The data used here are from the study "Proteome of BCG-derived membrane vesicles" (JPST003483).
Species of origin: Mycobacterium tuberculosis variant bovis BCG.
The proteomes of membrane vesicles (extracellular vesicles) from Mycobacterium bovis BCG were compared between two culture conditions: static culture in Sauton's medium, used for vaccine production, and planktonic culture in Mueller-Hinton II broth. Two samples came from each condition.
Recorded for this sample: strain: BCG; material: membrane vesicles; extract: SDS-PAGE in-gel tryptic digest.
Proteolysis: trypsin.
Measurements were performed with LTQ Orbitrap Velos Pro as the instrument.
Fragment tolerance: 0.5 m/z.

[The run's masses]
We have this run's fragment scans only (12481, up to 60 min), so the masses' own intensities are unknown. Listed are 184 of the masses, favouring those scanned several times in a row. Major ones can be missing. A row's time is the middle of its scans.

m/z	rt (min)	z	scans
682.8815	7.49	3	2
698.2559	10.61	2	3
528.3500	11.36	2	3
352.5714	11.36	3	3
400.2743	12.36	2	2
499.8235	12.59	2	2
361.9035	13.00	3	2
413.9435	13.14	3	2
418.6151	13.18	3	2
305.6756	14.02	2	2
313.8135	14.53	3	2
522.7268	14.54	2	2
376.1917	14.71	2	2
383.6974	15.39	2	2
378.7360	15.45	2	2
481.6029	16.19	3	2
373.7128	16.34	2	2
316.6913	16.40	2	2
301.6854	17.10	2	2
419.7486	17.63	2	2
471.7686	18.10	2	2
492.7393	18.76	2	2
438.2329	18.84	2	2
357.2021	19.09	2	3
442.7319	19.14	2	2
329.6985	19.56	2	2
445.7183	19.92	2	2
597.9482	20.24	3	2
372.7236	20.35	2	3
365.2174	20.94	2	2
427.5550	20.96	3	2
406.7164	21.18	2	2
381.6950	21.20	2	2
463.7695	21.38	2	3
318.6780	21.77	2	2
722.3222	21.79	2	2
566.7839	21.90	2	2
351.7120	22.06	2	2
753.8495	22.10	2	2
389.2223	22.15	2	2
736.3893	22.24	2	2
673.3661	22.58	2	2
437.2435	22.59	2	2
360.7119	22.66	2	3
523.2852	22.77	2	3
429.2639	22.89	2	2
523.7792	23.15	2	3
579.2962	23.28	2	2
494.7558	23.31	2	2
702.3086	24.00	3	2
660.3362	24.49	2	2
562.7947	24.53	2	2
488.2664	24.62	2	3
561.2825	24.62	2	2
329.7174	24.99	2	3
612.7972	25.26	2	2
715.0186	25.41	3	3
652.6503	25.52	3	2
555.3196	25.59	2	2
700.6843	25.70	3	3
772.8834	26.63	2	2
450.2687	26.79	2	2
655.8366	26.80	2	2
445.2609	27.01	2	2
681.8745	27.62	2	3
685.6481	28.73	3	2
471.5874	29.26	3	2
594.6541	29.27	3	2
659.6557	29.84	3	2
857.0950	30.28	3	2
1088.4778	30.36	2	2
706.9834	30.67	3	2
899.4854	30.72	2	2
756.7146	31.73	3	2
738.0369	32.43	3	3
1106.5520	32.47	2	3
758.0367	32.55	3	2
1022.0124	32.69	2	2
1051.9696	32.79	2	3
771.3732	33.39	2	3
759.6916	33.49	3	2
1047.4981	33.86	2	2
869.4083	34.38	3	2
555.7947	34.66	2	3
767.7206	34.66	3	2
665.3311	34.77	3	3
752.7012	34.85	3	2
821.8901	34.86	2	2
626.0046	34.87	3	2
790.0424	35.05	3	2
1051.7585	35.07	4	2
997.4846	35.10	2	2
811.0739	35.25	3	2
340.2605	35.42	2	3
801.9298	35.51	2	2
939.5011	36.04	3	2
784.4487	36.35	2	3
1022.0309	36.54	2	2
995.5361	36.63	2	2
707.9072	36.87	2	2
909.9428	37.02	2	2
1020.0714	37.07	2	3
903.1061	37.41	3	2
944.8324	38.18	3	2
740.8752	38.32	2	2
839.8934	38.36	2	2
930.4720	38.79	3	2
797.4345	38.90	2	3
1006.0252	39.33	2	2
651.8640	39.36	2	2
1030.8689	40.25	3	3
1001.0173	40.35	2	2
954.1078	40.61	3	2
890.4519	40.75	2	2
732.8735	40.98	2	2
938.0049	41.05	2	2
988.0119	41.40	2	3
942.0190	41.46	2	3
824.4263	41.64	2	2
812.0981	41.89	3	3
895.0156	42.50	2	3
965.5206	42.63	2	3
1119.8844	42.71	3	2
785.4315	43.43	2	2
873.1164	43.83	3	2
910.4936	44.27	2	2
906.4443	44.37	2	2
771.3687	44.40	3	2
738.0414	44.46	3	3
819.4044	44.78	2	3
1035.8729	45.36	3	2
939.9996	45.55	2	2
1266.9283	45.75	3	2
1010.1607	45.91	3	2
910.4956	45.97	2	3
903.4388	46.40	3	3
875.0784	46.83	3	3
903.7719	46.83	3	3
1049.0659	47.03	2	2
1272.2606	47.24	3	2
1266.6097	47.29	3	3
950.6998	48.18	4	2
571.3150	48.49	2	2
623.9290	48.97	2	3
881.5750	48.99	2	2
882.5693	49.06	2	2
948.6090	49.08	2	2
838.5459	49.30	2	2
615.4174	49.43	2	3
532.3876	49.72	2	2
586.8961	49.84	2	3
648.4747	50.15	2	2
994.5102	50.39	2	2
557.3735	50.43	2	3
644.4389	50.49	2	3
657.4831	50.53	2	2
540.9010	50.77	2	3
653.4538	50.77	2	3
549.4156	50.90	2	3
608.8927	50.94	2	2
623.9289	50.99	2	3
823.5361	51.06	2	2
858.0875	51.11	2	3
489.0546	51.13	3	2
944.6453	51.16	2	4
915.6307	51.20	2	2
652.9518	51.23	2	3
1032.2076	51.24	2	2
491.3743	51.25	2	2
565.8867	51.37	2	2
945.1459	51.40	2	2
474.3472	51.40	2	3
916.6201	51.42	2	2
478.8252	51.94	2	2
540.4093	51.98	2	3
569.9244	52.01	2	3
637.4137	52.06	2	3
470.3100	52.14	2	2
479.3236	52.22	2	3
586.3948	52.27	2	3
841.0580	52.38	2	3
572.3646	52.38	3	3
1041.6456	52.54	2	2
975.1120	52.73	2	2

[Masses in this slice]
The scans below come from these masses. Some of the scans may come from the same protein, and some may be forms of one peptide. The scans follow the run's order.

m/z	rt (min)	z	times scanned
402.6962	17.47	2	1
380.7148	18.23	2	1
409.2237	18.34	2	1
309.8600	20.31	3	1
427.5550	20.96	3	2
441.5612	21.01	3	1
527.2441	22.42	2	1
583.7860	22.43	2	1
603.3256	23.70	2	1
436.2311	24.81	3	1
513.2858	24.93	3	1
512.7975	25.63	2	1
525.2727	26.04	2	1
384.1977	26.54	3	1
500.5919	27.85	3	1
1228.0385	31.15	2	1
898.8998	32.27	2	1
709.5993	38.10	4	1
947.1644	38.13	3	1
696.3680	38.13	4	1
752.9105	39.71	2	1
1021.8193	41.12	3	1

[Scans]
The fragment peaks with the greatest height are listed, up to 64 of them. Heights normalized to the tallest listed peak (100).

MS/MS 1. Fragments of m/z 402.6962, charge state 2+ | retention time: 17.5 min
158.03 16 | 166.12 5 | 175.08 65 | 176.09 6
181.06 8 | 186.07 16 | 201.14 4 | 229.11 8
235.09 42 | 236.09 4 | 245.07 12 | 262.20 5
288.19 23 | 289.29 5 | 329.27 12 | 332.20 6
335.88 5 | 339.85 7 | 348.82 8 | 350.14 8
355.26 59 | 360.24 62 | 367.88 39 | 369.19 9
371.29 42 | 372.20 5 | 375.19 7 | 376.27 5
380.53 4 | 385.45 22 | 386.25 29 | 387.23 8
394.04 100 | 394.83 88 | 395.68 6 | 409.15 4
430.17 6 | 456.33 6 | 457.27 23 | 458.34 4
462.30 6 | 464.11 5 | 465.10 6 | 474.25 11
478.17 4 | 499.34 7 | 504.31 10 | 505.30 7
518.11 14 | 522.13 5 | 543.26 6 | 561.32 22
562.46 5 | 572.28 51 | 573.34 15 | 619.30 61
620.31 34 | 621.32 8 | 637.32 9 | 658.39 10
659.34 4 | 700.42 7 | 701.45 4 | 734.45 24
Proposed peptides:
1. NADEISR (probable)
Fragment ions: y1+ +R = 175.08 | y2+ +S = 262.20 | y3+ +I = 375.19 | y4+ +E = 504.31 | y5+ +D = 619.30 | b2+ +NA = 186.07 | b4+ +DE = 430.17 | b5+ +I = 543.26 | y2-NH3+ = 245.07 | a2+ or y1-NH3+ = 158.03 | parent-H2O++ = 394.04

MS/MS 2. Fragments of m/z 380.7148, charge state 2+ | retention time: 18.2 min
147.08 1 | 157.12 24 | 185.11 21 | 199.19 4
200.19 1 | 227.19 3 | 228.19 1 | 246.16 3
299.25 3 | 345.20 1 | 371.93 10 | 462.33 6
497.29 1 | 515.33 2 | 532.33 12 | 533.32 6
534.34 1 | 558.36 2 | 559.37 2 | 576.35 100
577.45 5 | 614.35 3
Proposed peptides:
1. AINSEVK (confident)
Fragment ions: y2+ +VK = 246.16 | y4+ +SE = 462.33 | y5+ +N = 576.35 | b2+ +AI = 185.11 | b3+ +N = 299.25 | b5+ +SE = 515.33 | b6+ +V = 614.35 | y5-H2O+ = 558.36 | b5-H2O+ = 497.29 | a2+ = 157.12 | parent-H2O++ = 371.93 | y5+ M+1 = 577.45

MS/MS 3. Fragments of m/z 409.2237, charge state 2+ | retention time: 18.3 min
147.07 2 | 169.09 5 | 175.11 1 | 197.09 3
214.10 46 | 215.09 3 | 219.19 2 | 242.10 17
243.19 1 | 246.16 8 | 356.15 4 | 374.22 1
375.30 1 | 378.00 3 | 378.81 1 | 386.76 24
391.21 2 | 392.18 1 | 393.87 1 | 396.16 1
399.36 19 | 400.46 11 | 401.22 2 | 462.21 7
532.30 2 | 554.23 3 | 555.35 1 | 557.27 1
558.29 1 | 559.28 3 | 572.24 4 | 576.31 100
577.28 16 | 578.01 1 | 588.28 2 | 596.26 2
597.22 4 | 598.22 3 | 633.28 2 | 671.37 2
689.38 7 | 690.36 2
Against scan 2, the neutral mass is about 57.02 Da heavier. Shared peaks include scan 2's y2+, y4+ and y5+. Shifted by that mass: scan 2's b2+ to 242.10, b3+ to 356.15, b5+ to 572.24.
Proposed peptides:
1. (cam)-AINSEVK (likely)
Fragment ions: y1+ +K = 147.07 | y2+ +V = 246.16 | y4+ +SE = 462.21 | y5+ +N = 576.31 | y6+ +I = 689.38 | b2+ +(cam)-AI = 242.10 | b3+ +N = 356.15 | b5+ +SE = 572.24 | y5-NH3+ = 559.28 | b5-H2O+ = 554.23 | a2+ = 214.10 | b5-H2O+ M+1 = 555.35 | y5+ M+1 = 577.28 | y6+ M+1 = 690.36

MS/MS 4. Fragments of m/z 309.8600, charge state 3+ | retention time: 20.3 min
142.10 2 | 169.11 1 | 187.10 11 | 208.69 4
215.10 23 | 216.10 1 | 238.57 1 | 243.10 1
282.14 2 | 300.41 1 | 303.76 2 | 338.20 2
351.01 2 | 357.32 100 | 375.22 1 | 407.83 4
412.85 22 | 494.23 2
Proposed peptides:
1. LTPAEIKR (probable)
Fragment ions: y3++ +IKR = 208.69 | y6++ +PAE = 357.32 | y7++ +T = 407.83 | b2+ +LT = 215.10 | a2+ = 187.10

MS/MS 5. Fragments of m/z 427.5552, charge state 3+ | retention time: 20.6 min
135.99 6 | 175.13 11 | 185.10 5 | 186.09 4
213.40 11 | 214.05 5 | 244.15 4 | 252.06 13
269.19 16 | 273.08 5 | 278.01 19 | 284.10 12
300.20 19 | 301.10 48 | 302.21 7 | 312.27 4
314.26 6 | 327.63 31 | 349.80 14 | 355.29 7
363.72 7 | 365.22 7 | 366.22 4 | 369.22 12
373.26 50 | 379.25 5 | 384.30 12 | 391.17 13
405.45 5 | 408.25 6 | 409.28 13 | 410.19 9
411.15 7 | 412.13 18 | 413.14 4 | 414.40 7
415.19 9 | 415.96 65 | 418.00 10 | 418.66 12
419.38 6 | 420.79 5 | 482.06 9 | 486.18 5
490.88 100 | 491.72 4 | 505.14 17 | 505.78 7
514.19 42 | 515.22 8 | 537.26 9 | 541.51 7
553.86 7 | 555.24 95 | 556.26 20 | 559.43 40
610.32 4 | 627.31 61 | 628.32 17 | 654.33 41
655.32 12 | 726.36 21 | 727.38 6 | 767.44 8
Proposed peptides:
1. YHNVLVEGH(cam)R (possible)
2. YHNVLVE(cam)GHR (unlikely)
The fragments leave the site open.
Fragment ions under the best match: y1+ +R = 175.13 | y2+ +H(cam) = 369.22 | y2++ = 185.10 | y4+ +EG = 555.24 | y5+ +V = 654.33 | y5++ = 327.63 | y6+ +L = 767.44 | y6++ = 384.30 | y8++ +NV = 490.88 | y9++ +H = 559.43 | y9+++ = 373.26 | b2+ +YH = 301.10 | b3+ +N = 415.19 | b4+ +V = 514.19 | b5+ +L = 627.31 | b5++ = 314.26 | b6+ +V = 726.36 | b6++ = 363.72 | b9++ +EGH(cam) = 553.86 | y4-H2O+ = 537.26 | b5-NH3+ = 610.32 | a2+ = 273.08 | a4+ = 486.18 | b4+ M+1 = 515.22 | y4+ M+1 = 556.26 | b5+ M+1 = 628.32 | y5+ M+1 = 655.32 | b6+ M+1 = 727.38

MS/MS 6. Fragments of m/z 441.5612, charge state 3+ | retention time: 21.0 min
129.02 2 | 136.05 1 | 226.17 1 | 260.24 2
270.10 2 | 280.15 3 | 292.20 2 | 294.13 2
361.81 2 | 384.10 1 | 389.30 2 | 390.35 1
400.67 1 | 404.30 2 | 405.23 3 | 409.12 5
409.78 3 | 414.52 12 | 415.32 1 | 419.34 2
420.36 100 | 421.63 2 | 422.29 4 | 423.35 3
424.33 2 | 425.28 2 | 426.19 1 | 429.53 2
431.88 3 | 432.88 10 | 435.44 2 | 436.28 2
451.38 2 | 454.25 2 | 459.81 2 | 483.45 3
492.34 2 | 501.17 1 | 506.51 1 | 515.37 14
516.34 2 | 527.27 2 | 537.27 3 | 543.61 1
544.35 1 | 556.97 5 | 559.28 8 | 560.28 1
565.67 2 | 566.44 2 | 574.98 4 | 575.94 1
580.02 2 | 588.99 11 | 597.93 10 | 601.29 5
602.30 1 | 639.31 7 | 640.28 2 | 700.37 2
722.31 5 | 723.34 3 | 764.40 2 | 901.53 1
Proposed peptides:
1. RLPSM(ox)YHQFK (confident)
Fragment ions: y2+ +FK = 294.13 | y3+ +Q = 422.29 | y4+ +H = 559.28 | y4++ = 280.15 | y5+ +Y = 722.31 | y5++ = 361.81 | b4+ = 454.25 | b5+ +M(ox) = 601.29 | b6+ +Y = 764.40 | b8++ +HQ = 515.37 | b9++ +F = 588.99 | y3-NH3+ = 405.23 | b4-H2O+ = 436.28 | b5-H2O++ = 292.20 | y4+ M+1 = 560.28 | b5+ M+1 = 602.30 | y5+ M+1 = 723.34

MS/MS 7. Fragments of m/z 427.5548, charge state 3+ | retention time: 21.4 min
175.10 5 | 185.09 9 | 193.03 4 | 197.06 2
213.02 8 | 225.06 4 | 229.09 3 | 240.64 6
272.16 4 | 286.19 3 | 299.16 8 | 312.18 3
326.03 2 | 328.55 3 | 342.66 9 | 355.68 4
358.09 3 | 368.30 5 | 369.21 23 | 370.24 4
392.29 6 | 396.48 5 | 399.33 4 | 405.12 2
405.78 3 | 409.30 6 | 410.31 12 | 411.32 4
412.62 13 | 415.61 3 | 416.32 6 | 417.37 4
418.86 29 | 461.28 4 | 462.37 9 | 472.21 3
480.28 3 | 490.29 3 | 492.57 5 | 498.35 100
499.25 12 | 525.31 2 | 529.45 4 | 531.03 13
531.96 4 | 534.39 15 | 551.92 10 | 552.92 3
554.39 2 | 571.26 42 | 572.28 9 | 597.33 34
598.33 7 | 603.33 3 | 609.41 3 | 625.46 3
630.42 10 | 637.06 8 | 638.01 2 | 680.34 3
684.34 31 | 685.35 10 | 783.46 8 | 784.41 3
Proposed peptides:
1. (cam)-YHNVLVEGHR (probable)
Fragment ions: y1+ +R = 175.10 | y2+ +H = 312.18 | y3+ +G = 369.21 | y3++ = 185.09 | y4+ +E = 498.35 | y5+ +V = 597.33 | y5++ = 299.16 | y6++ +L = 355.68 | y8++ +NV = 462.37 | y9++ +H = 531.03 | b2+ +(cam)-YH = 358.09 | b3+ +N = 472.21 | b4+ +V = 571.26 | b5+ +L = 684.34 | b5++ = 342.66 | b6+ +V = 783.46 | b6++ = 392.29 | y4-H2O+ = 480.28 | y3+ M+1 = 370.24 | y4+ M+1 = 499.25 | b4+ M+1 = 572.28 | y5+ M+1 = 598.33 | b5+ M+1 = 685.35 | b6+ M+1 = 784.41

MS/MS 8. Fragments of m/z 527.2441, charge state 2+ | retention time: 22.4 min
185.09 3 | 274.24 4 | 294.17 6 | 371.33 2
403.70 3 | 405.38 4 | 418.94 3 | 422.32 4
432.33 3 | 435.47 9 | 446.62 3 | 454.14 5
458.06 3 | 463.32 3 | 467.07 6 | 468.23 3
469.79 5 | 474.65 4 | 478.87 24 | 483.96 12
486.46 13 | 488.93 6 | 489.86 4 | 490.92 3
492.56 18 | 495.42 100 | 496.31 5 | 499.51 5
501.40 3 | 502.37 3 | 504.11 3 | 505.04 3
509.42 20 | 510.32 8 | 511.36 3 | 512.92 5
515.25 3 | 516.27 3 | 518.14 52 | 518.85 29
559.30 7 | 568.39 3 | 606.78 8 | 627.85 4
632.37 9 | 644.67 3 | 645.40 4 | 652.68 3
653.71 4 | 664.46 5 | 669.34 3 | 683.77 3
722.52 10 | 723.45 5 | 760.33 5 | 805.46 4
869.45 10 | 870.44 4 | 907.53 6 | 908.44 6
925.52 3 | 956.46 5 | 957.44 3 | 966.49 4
Compared with scan 6, the neutral mass is about 269.19 Da lighter. Shared peaks include that scan's y2+, y3+, y4+ and y5+. Shifted by that mass: that scan's b4+ to 185.09 (b2+ here), b6+ to 495.42 (b4+ here).
Proposed peptides:
1. PSM(ox)YHQFK (confident)
Fragment ions: y2+ +FK = 294.17 | y3+ +Q = 422.32 | y4+ +H = 559.30 | y5+ +Y = 722.52 | y6+ +M(ox) = 869.45 | y6++ = 435.47 | y7+ +S = 956.46 | y7++ = 478.87 | b2+ +PS = 185.09 | b4+ +M(ox)Y = 495.42 | b5+ +H = 632.37 | b6+ +Q = 760.33 | b7+ +F = 907.53 | y3-NH3+ = 405.38 | parent-H2O++ = 518.14 | b4+ M+1 = 496.31 | y5+ M+1 = 723.45 | y6+ M+1 = 870.44 | y7+ M+1 = 957.44

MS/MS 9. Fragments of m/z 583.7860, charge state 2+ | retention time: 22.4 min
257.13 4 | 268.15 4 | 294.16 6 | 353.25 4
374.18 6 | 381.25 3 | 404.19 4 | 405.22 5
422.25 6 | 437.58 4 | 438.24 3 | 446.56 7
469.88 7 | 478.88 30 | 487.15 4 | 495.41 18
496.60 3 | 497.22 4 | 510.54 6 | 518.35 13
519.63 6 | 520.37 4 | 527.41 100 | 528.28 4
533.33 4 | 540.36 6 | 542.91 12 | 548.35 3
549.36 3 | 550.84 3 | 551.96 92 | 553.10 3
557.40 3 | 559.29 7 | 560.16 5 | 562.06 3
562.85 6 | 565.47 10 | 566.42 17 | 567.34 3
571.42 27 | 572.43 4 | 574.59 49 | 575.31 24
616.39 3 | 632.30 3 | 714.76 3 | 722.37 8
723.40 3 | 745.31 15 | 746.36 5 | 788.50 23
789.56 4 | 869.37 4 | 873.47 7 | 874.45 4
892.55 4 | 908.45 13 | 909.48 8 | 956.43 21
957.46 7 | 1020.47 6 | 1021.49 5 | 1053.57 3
Relative to scan 8, the neutral mass is about 113.08 Da heavier. Recurring here: scan 8's y2+, y3+, y4+, y5+, y6+, y7+ and y7++. Moved by the same mass: that scan's b5+ to 745.31 (b6+ here), b6+ to 873.47 (b7+ here), b7+ to 1020.47 (b8+ here).
Proposed peptides:
1. LPSM(ox)YHQFK (confident)
Fragment ions: y2+ +FK = 294.16 | y3+ +Q = 422.25 | y4+ +H = 559.29 | y5+ +Y = 722.37 | y6+ +M(ox) = 869.37 | y7+ +S = 956.43 | y7++ = 478.88 | y8+ +P = 1053.57 | y8++ = 527.41 | b6+ = 745.31 | b7+ +Q = 873.47 | b8+ +F = 1020.47 | y3-H2O+ = 404.19 | y3-NH3+ = 405.22 | y8-H2O++ = 518.35 | parent-H2O++ = 574.59 | y5+ M+1 = 723.40 | b6+ M+1 = 746.36 | b7+ M+1 = 874.45 | y7+ M+1 = 957.46 | b8+ M+1 = 1021.49

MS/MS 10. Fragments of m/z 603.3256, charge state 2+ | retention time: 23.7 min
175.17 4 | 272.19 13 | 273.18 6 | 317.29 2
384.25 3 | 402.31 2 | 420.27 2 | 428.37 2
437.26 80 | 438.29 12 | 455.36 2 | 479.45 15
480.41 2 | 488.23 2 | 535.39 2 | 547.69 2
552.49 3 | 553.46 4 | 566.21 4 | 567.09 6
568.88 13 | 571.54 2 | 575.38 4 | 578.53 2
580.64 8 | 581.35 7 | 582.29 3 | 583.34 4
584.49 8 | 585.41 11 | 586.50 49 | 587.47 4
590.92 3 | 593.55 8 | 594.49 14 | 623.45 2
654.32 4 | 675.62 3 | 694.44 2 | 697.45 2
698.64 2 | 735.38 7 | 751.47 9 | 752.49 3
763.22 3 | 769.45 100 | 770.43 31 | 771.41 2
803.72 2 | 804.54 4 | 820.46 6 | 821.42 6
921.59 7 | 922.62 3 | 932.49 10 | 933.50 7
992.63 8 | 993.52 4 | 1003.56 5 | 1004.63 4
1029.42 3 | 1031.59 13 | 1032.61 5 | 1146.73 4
Proposed peptides:
1. (cam)-RAGLGAADYVR (likely)
Fragment ions: y1+ +R = 175.17 | y3+ +YV = 437.26 | y5+ +AD = 623.45 | y6+ +A = 694.44 | y7+ +G = 751.47 | y9+ +GL = 921.59 | y10+ +A = 992.63 | b4+ = 455.36 | b6+ +GA = 583.34 | b7+ +A = 654.32 | b8+ +D = 769.45 | b9+ +Y = 932.49 | b10+ +V = 1031.59 | y3-NH3+ = 420.27 | y4-NH3+ = 535.39 | a10+ = 1003.56 | parent-H2O++ = 594.49 | b8+ M+1 = 770.43 | y9+ M+1 = 922.62 | b9+ M+1 = 933.50 | y10+ M+1 = 993.52 | b10+ M+1 = 1032.61

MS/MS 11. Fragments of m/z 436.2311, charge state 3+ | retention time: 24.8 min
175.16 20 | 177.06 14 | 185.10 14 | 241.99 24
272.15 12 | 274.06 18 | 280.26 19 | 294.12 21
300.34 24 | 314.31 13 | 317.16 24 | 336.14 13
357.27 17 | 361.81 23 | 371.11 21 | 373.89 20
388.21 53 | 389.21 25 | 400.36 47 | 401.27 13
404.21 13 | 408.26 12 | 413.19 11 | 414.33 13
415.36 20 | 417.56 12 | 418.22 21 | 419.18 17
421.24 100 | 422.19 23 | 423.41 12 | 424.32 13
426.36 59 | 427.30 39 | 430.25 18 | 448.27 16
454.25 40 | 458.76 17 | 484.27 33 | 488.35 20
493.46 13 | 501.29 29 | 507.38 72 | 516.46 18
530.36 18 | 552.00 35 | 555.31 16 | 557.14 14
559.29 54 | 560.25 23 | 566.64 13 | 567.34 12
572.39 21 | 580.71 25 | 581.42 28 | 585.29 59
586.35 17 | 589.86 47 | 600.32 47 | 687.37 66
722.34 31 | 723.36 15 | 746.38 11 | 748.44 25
Compared with scan 6, the neutral mass is about 15.99 Da lighter. The peaks in common include scan 6's b4+, y2+, y3+, y4+, y5+ and y5++. Shifted by that mass, divided by the ion's charge: scan 6's b5+ to 585.29, b6+ to 748.44, b8++ to 507.38, b9++ to 580.71.
Proposed peptides:
1. RLPSMYHQFK (confident)
Fragment ions: y2+ +FK = 294.12 | y3+ +Q = 422.19 | y4+ +H = 559.29 | y5+ +Y = 722.34 | y5++ = 361.81 | b4+ = 454.25 | b5+ +M = 585.29 | b6+ +Y = 748.44 | b8++ +HQ = 507.38 | b9++ +F = 580.71 | y3-H2O+ = 404.21 | y4+ M+1 = 560.25 | b5+ M+1 = 586.35 | y5+ M+1 = 723.36

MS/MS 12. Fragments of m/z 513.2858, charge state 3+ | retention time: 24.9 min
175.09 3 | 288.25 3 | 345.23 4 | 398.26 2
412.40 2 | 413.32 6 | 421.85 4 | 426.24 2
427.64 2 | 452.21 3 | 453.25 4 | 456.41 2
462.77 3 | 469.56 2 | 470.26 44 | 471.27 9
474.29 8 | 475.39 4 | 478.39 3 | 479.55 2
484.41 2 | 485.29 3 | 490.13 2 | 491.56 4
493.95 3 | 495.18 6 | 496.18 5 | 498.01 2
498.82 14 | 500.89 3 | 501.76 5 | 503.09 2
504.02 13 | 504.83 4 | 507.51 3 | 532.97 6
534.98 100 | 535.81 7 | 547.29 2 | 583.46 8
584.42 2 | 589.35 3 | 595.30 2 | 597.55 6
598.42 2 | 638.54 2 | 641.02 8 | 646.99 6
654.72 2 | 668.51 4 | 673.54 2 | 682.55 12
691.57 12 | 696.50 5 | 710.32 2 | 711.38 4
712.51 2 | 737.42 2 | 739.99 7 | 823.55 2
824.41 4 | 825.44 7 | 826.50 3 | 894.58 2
Proposed peptides:
1. RTPDLLPRDEVAR (confident)
Fragment ions: y1+ +R = 175.09 | y3+ +VA = 345.23 | y4+ +E = 474.29 | y5+ +D = 589.35 | y8++ +LPR = 478.39 | y9++ +L = 534.98 | y11++ +PD = 641.02 | y12++ +T = 691.57 | b4+ = 470.26 | b6+ +LL = 696.50 | b9++ +PRD = 532.97 | b11++ +EV = 646.99 | b4-H2O+ = 452.21 | b4-NH3+ = 453.25 | b12++ or y12-H2O++ = 682.55 | b4+ M+1 = 471.27

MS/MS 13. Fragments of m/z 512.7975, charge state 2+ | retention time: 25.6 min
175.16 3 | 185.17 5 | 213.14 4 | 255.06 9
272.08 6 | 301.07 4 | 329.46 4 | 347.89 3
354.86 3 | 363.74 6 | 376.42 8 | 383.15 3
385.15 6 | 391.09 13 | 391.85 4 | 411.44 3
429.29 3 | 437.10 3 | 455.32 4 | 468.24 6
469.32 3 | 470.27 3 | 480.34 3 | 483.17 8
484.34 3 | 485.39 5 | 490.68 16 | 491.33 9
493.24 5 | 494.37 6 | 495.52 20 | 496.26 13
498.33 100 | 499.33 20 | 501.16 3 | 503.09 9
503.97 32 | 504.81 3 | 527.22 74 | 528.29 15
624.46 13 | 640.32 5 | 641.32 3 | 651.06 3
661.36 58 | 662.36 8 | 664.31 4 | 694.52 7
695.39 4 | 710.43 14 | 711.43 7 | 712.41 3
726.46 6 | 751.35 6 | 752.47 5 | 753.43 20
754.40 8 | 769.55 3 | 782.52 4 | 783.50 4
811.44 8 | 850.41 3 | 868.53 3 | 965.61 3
Proposed peptides:
1. (cam)-RTPDLLPR (likely)
Fragment ions: y1+ +R = 175.16 | y2+ +P = 272.08 | y3+ +L = 385.15 | y4+ +L = 498.33 | y6+ +PD = 710.43 | y7+ +T = 811.44 | b4+ = 527.22 | b5+ +L = 640.32 | b6+ +L = 753.43 | b7+ +P = 850.41 | y4-H2O+ = 480.34 | y2-NH3+ or b4-H2O++ = 255.06 | parent-H2O++ = 503.97 | y4+ M+1 = 499.33 | b4+ M+1 = 528.29 | b5+ M+1 = 641.32 | y6+ M+1 = 711.43 | b6+ M+1 = 754.40

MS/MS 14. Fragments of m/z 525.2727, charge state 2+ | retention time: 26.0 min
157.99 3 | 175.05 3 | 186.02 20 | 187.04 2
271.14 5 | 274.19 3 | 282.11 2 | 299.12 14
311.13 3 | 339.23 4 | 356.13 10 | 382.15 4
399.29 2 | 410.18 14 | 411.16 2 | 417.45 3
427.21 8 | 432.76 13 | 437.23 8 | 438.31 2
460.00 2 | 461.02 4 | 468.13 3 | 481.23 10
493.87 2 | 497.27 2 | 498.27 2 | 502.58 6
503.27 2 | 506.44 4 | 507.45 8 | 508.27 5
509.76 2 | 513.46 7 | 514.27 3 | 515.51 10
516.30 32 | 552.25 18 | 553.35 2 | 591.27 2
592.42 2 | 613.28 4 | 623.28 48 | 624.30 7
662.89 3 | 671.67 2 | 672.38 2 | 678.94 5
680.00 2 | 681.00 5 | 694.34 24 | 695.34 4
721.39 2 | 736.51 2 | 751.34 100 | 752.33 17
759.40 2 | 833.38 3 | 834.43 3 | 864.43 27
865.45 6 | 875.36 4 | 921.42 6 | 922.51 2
Proposed peptides:
1. (cam)-AGLGAADYVR (likely)
Fragment ions: y1+ +R = 175.05 | y2+ +V = 274.19 | y3+ +Y = 437.23 | y4+ +D = 552.25 | y5+ +A = 623.28 | y6+ +A = 694.34 | y7+ +G = 751.34 | y8+ +L = 864.43 | y8++ = 432.76 | y9+ +G = 921.42 | b2+ +(cam)-AG = 186.02 | b3+ +L = 299.12 | b4+ +G = 356.13 | b5+ +A = 427.21 | b6+ +A = 498.27 | b7+ +D = 613.28 | b9+ +YV = 875.36 | b5-NH3+ = 410.18 | b6-NH3+ = 481.23 | a3+ = 271.14 | parent-H2O++ = 516.30 | b5-NH3+ M+1 = 411.16 | y3+ M+1 = 438.31 | y4+ M+1 = 553.35 | y5+ M+1 = 624.30 | y6+ M+1 = 695.34 | y7+ M+1 = 752.33 | y8+ M+1 = 865.45 | y9+ M+1 = 922.51

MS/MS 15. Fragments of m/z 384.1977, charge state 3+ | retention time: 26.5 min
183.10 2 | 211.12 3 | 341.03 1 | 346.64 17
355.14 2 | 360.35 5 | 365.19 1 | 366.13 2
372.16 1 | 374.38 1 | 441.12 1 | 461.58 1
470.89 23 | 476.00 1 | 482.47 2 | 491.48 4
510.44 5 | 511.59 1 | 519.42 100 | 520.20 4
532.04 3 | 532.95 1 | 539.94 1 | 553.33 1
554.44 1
Proposed peptides:
1. LPSMYHQFK (probable)
Fragment ions: y7++ = 470.89 | y8++ +P = 519.42 | y8+++ = 346.64 | b2+ +LP = 211.12 | y8-H2O++ = 510.44

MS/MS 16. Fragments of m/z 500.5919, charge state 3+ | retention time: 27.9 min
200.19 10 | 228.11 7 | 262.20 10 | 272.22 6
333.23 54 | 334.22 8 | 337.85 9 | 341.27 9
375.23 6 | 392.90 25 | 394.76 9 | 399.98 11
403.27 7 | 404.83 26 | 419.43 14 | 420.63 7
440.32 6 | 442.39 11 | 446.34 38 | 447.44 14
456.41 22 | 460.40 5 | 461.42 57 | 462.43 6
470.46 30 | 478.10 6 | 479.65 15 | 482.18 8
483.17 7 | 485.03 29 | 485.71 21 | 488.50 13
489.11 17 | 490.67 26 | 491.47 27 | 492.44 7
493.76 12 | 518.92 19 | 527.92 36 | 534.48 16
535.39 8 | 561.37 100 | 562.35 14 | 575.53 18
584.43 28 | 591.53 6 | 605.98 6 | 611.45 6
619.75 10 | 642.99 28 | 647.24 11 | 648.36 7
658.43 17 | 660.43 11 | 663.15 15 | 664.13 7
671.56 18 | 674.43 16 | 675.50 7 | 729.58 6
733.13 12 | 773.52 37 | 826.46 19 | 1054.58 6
Proposed peptides: no confident match

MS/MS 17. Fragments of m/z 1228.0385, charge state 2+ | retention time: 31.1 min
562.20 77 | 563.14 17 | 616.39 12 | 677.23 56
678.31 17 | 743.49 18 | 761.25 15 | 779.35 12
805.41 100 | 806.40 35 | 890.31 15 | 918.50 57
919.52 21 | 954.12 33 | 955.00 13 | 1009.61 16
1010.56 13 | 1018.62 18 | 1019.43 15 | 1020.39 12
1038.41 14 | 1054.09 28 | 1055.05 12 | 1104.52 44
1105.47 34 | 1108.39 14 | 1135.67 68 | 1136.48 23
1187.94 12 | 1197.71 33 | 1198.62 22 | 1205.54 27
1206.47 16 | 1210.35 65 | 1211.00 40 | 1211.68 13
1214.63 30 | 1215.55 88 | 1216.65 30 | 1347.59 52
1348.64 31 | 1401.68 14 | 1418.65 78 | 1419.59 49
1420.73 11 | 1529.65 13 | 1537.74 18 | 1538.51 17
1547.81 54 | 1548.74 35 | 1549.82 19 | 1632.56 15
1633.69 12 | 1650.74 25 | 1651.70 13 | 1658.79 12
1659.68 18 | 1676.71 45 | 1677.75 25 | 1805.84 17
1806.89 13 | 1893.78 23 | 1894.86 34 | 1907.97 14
Proposed peptides:
1. GQYAETEEEADQWLKDNDSAR (confident)
Fragment ions: y5+ = 562.20 | y6+ +D = 677.23 | y7+ +K = 805.41 | y8+ +L = 918.50 | y9+ +W = 1104.52 | y11+ +DQ = 1347.59 | y12+ +A = 1418.65 | y13+ +E = 1547.81 | y14+ +E = 1676.71 | y15+ +E = 1805.84 | y16++ +T = 954.12 | y17++ +E = 1018.62 | y18++ +A = 1054.09 | y19++ +Y = 1135.67 | b7+ = 779.35 | b10+ +EEA = 1108.39 | b13+ +DQW = 1537.74 | b14+ +L = 1650.74 | b16+ +KD = 1893.78 | y12-NH3+ = 1401.68 | y13-H2O+ = 1529.65 | y14-H2O+ = 1658.79 | y14-NH3+ = 1659.68 | y17-H2O++ = 1009.61 | b7-H2O+ = 761.25 | b8-H2O+ = 890.31 | b11-H2O+ = 1205.54 | b14-H2O+ = 1632.56 | y5+ M+1 = 563.14 | y6+ M+1 = 678.31 | y7+ M+1 = 806.40 | y8+ M+1 = 919.52 | y9+ M+1 = 1105.47 | y11+ M+1 = 1348.64 | y12+ M+1 = 1419.59 | y13+ M+1 = 1548.74 | b14+ M+1 = 1651.70 | y14+ M+1 = 1677.75 | y15+ M+1 = 1806.89

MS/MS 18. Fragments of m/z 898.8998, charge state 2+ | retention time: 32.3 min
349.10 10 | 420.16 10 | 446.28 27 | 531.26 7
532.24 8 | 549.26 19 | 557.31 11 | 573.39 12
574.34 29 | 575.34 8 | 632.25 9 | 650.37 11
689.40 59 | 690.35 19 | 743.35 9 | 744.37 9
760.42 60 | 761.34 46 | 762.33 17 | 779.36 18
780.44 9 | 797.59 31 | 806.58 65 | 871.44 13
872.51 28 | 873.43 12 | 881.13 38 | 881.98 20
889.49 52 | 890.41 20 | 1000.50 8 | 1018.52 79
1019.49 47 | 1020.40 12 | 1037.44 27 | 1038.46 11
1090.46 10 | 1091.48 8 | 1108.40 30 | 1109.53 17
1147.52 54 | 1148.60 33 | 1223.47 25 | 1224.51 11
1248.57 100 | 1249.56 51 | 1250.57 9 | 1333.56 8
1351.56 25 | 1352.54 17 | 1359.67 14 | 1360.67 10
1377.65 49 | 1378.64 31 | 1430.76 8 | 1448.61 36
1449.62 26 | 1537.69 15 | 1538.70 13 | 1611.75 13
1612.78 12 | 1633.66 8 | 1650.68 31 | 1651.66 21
Relative to scan 17, this peptide measures about 658.28 Da lighter. Recurring here: that scan's b7+, b10+, b13+ and b14+. Shifted by that mass: scan 17's y9+ to 446.28 (y3+ here), y11+ to 689.40 (y5+ here), y12+ to 760.42 (y6+ here), y13+ to 889.49 (y7+ here), y14+ to 1018.52 (y8+ here).
Proposed peptides:
1. GQYAETEEEADQWLK (confident)
Fragment ions: y3+ +WLK = 446.28 | y4+ +Q = 574.34 | y5+ +D = 689.40 | y6+ +A = 760.42 | y7+ +E = 889.49 | y8+ +E = 1018.52 | y9+ +E = 1147.52 | y10+ +T = 1248.57 | y11+ +E = 1377.65 | y12+ +A = 1448.61 | y13+ +Y = 1611.75 | y13++ = 806.58 | b3+ +GQY = 349.10 | b4+ +A = 420.16 | b5+ +E = 549.26 | b6+ +T = 650.37 | b7+ +E = 779.36 | b9+ +EE = 1037.44 | b10+ +A = 1108.40 | b11+ +D = 1223.47 | b12+ +Q = 1351.56 | b13+ +W = 1537.69 | b14+ +L = 1650.68 | y4-NH3+ = 557.31 | y6-NH3+ = 743.35 | y7-H2O+ = 871.44 | y7-NH3+ = 872.51 | y8-H2O+ = 1000.50 | y11-H2O+ = 1359.67 | b5-H2O+ = 531.26 | b5-NH3+ = 532.24 | b6-H2O+ = 632.25 | b10-H2O+ = 1090.46 | b12-H2O+ = 1333.56 | b14-NH3+ = 1633.66 | y4+ M+1 = 575.34 | y5+ M+1 = 690.35 | b7+ M+1 = 780.44 | y7-NH3+ M+1 = 873.43 | y7+ M+1 = 890.41 | y8+ M+1 = 1019.49 | b9+ M+1 = 1038.46 | b10-H2O+ M+1 = 1091.48 | b10+ M+1 = 1109.53 | y9+ M+1 = 1148.60 | b11+ M+1 = 1224.51 | y10+ M+1 = 1249.56 | b12+ M+1 = 1352.54 | y11-H2O+ M+1 = 1360.67 | y11+ M+1 = 1378.64 | y12+ M+1 = 1449.62 | b13+ M+1 = 1538.70 | y13+ M+1 = 1612.78 | b14+ M+1 = 1651.66

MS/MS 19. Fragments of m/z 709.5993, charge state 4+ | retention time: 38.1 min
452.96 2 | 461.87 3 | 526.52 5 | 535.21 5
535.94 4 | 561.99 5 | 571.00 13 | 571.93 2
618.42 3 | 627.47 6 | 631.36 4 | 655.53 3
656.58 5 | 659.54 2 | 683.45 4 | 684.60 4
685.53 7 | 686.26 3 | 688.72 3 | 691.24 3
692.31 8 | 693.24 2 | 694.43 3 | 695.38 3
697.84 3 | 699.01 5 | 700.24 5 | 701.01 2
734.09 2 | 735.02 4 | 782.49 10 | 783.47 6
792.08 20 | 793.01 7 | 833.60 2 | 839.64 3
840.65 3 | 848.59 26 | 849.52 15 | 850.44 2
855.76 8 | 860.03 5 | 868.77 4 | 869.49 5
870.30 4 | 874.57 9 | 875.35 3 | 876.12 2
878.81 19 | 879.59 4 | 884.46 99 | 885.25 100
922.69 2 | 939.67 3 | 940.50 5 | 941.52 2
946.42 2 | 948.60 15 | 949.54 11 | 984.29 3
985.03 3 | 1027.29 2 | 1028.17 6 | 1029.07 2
Proposed peptides: unassigned

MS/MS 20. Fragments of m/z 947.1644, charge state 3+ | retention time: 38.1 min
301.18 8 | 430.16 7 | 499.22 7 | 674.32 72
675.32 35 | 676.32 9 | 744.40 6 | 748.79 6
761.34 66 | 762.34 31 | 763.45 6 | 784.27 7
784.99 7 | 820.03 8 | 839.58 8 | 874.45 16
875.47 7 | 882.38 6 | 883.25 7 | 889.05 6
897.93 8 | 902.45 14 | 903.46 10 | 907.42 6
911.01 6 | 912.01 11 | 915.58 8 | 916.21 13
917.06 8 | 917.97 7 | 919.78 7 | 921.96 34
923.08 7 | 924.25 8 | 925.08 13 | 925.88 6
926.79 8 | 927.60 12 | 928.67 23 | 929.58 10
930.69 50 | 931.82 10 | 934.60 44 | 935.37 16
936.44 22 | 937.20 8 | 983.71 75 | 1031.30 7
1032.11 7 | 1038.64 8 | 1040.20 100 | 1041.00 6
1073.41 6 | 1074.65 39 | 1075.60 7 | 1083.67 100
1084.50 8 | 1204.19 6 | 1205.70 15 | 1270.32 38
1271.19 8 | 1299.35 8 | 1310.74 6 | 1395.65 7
Proposed peptides:
1. (cam)-ALSSRPAVSAEAIDAAAQQALSPFEGPK (likely)
Fragment ions: y3+ +GPK = 301.18 | y4+ +E = 430.16 | y6+ +PF = 674.32 | y7+ +S = 761.34 | y8+ +L = 874.45 | y10+ +QA = 1073.41 | y18++ = 921.96 | b8+ = 839.58 | b10++ +SA = 499.22 | b13+ +EAI = 1310.74 | b15++ +DA = 748.79 | b16++ +A = 784.27 | b17++ +A = 820.03 | b20++ +QQA = 983.71 | b21++ +L = 1040.20 | b22++ +S = 1083.67 | b24++ +PF = 1205.70 | b25++ +E = 1270.32 | y7-NH3+ = 744.40 | y9-H2O+ = 927.60 | b22-H2O++ = 1074.65 | y6+ M+1 = 675.32 | y7+ M+1 = 762.34 | y8+ M+1 = 875.47

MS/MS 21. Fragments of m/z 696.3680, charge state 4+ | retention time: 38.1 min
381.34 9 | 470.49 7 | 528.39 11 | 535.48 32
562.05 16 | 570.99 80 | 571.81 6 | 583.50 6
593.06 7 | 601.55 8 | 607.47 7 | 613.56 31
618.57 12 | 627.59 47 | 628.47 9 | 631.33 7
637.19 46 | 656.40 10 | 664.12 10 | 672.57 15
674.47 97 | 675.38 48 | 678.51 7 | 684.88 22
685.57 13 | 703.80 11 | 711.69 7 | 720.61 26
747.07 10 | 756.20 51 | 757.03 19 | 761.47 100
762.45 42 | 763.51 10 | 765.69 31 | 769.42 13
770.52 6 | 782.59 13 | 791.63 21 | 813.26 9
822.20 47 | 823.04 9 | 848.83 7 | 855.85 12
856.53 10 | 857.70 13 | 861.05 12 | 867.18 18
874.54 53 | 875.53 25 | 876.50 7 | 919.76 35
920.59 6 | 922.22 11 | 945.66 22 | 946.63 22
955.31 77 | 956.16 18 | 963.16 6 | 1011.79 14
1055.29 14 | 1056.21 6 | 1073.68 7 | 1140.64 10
Proposed peptides:
1. ALSSRPAVSAEAIDAAAQQALSPFEGPK (confident)
Fragment ions: y6+ = 674.47 | y7+ +S = 761.47 | y7++ = 381.34 | y8+ +L = 874.54 | y9+ +A = 945.66 | y10+ +Q = 1073.68 | y11++ +Q = 601.55 | y12++ +A = 637.19 | y13++ +A = 672.57 | y15++ +DA = 765.69 | y16++ +I = 822.20 | y17++ +A = 857.70 | y18++ +E = 922.22 | y26+++ = 867.18 | b8+ = 782.59 | b11++ +SAE = 535.48 | b12+ +A = 1140.64 | b12++ = 570.99 | b13++ +I = 627.59 | b14++ +D = 684.88 | b15++ +A = 720.61 | b16++ +A = 756.20 | b17++ +A = 791.63 | b18++ +Q = 855.85 | b19++ +Q = 919.76 | b20++ +A = 955.31 | b21++ +L = 1011.79 | b22++ +S = 1055.29 | y6-H2O+ = 656.40 | y8-H2O+ = 856.53 | b15-H2O++ = 711.69 | b16-H2O++ = 747.07 | y6+ M+1 = 675.38 | y7+ M+1 = 762.45 | y8+ M+1 = 875.53

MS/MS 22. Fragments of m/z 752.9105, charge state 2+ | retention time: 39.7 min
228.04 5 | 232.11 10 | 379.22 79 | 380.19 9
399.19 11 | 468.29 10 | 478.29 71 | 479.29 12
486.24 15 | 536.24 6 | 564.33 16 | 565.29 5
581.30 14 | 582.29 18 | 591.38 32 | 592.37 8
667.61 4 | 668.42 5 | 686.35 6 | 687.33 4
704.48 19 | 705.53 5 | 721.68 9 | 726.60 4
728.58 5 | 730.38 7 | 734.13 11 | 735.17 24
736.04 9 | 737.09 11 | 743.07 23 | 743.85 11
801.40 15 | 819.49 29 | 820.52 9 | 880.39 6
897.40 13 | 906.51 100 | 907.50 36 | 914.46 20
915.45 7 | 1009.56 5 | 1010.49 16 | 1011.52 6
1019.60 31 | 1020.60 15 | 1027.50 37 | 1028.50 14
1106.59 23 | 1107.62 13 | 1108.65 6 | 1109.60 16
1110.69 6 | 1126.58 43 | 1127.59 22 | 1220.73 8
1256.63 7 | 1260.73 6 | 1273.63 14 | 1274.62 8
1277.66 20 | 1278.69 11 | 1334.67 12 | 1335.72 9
Proposed peptides:
1. (cam)-LGGNSLSDLLVFGR (probable)
Fragment ions: y2+ +GR = 232.11 | y3+ +F = 379.22 | y4+ +V = 478.29 | y5+ +L = 591.38 | y6+ +L = 704.48 | y7+ +D = 819.49 | y8+ +S = 906.51 | y9+ +L = 1019.60 | y10+ +S = 1106.59 | y11+ +N = 1220.73 | y12+ +G = 1277.66 | y13+ +G = 1334.67 | b2+ +(cam)-LG = 228.04 | b4+ +GN = 399.19 | b5+ +S = 486.24 | b7+ +LS = 686.35 | b8+ +D = 801.40 | b9+ +L = 914.46 | b10+ +L = 1027.50 | b11+ +V = 1126.58 | b12+ +F = 1273.63 | y12-NH3+ = 1260.73 | b5-H2O+ = 468.29 | b6-H2O+ = 581.30 | b6-NH3+ = 582.29 | b7-H2O+ = 668.42 | b9-NH3+ = 897.40 | b10-H2O+ = 1009.56 | b10-NH3+ = 1010.49 | b11-NH3+ = 1109.60 | b12-NH3+ = 1256.63 | y3+ M+1 = 380.19 | y4+ M+1 = 479.29 | y5+ M+1 = 592.37 | y6+ M+1 = 705.53 | y7+ M+1 = 820.52 | y8+ M+1 = 907.50 | b9+ M+1 = 915.45 | b10-NH3+ M+1 = 1011.52 | y9+ M+1 = 1020.60 | b10+ M+1 = 1028.50 | y10+ M+1 = 1107.62 | b11-NH3+ M+1 = 1110.69 | b11+ M+1 = 1127.59 | b12+ M+1 = 1274.62 | y12+ M+1 = 1278.69 | y13+ M+1 = 1335.72

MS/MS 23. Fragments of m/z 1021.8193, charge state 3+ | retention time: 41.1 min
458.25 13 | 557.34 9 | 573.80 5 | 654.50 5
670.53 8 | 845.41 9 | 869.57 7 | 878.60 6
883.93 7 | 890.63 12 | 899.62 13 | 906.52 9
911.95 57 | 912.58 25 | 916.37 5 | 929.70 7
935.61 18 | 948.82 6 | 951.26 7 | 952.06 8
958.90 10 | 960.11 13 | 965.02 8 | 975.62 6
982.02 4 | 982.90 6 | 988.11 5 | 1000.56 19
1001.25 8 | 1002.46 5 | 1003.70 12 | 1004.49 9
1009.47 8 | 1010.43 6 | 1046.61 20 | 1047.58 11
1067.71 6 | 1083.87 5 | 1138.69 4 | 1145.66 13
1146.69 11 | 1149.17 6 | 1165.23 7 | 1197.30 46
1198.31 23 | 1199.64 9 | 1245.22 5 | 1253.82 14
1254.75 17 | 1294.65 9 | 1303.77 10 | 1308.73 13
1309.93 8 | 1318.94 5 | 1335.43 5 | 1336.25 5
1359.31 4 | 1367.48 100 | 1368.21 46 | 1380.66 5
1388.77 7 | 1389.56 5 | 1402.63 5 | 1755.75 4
Proposed peptides:
1. DGSAPENPYALHM(ox)DLQYVM(ox)NDLVGIIR (confident)
Fragment ions: y4+ = 458.25 | y6+ +LV = 670.53 | y8+ +ND = 899.62 | y9+ +M(ox) = 1046.61 | y10+ +V = 1145.66 | y11+ +Y = 1308.73 | y15++ = 906.52 | y20++ = 1197.30 | y22++ +EN = 1318.94 | y23++ +P = 1367.48 | y23+++ = 911.95 | y24++ +A = 1402.63 | y24+++ = 935.61 | b10+ = 1002.46 | b16+ = 1755.75 | b16++ = 878.60 | b17++ +Y = 960.11 | b18++ +V = 1009.47 | b23++ = 1303.77 | b25++ +GI = 1388.77 | b16-H2O++ = 869.57 | b18-H2O++ = 1000.56 | b23-H2O++ = 1294.65 | y5+ or b6+ = 557.34 | y9+ M+1 = 1047.58 | y10+ M+1 = 1146.69 | y11+ M+1 = 1309.93

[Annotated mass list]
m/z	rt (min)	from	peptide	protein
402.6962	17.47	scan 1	NADEISR	Succinate dehydrogenase (A0A045J128)
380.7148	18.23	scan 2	AINSEVK	Succinate dehydrogenase (A0A045J128)
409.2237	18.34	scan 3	(cam)-AINSEVK (uncertain)	Succinate dehydrogenase (A0A045J128), if the peptide is right
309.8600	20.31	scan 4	LTPAEIKR	Succinate dehydrogenase (A0A045J128)
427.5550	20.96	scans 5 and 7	(cam)-YHNVLVEGHR	Succinate dehydrogenase (A0A045J128)
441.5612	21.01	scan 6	RLPSM(ox)YHQFK	Succinate dehydrogenase (A0A045J128)
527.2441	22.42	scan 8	PSM(ox)YHQFK	Succinate dehydrogenase (A0A045J128)
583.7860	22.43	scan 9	LPSM(ox)YHQFK	Succinate dehydrogenase (A0A045J128)
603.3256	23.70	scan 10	(cam)-RAGLGAADYVR (uncertain)	Succinate dehydrogenase (A0A045J128), if the peptide is right
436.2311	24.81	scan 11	RLPSMYHQFK	Succinate dehydrogenase (A0A045J128)
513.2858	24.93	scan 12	RTPDLLPRDEVAR	Succinate dehydrogenase (A0A045J128)
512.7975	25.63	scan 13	(cam)-RTPDLLPR (uncertain)	Succinate dehydrogenase (A0A045J128), if the peptide is right
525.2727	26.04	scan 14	(cam)-AGLGAADYVR (uncertain)	Succinate dehydrogenase (A0A045J128), if the peptide is right
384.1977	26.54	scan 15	LPSMYHQFK	Succinate dehydrogenase (A0A045J128)
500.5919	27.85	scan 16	unlabelled	-
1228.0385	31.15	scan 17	GQYAETEEEADQWLKDNDSAR	Succinate dehydrogenase (A0A045J128)
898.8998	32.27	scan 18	GQYAETEEEADQWLK	Succinate dehydrogenase (A0A045J128)
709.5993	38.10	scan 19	unlabelled	-
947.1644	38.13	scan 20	(cam)-ALSSRPAVSAEAIDAAAQQALSPFEGPK (uncertain)	Succinate dehydrogenase (A0A045J128), if the peptide is right
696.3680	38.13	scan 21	ALSSRPAVSAEAIDAAAQQALSPFEGPK	Succinate dehydrogenase (A0A045J128)
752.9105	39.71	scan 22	(cam)-LGGNSLSDLLVFGR	Succinate dehydrogenase (A0A045J128)
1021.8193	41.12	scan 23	DGSAPENPYALHM(ox)DLQYVM(ox)NDLVGIIR	Succinate dehydrogenase (A0A045J128)

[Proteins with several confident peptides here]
- Scans 1, 2, 4, 6, 7, 8, 9, 11, 12, 15, 17, 18, 21, 22 and 23: 13 peptides of Succinate dehydrogenase (sdhA_1, A0A045J128). These scans cover residues 294-334, 352-369, 424-437, 449-510 and 522-531 of its 646 residues. Scans 3, 5, 10, 13, 14 and 20 may belong here too.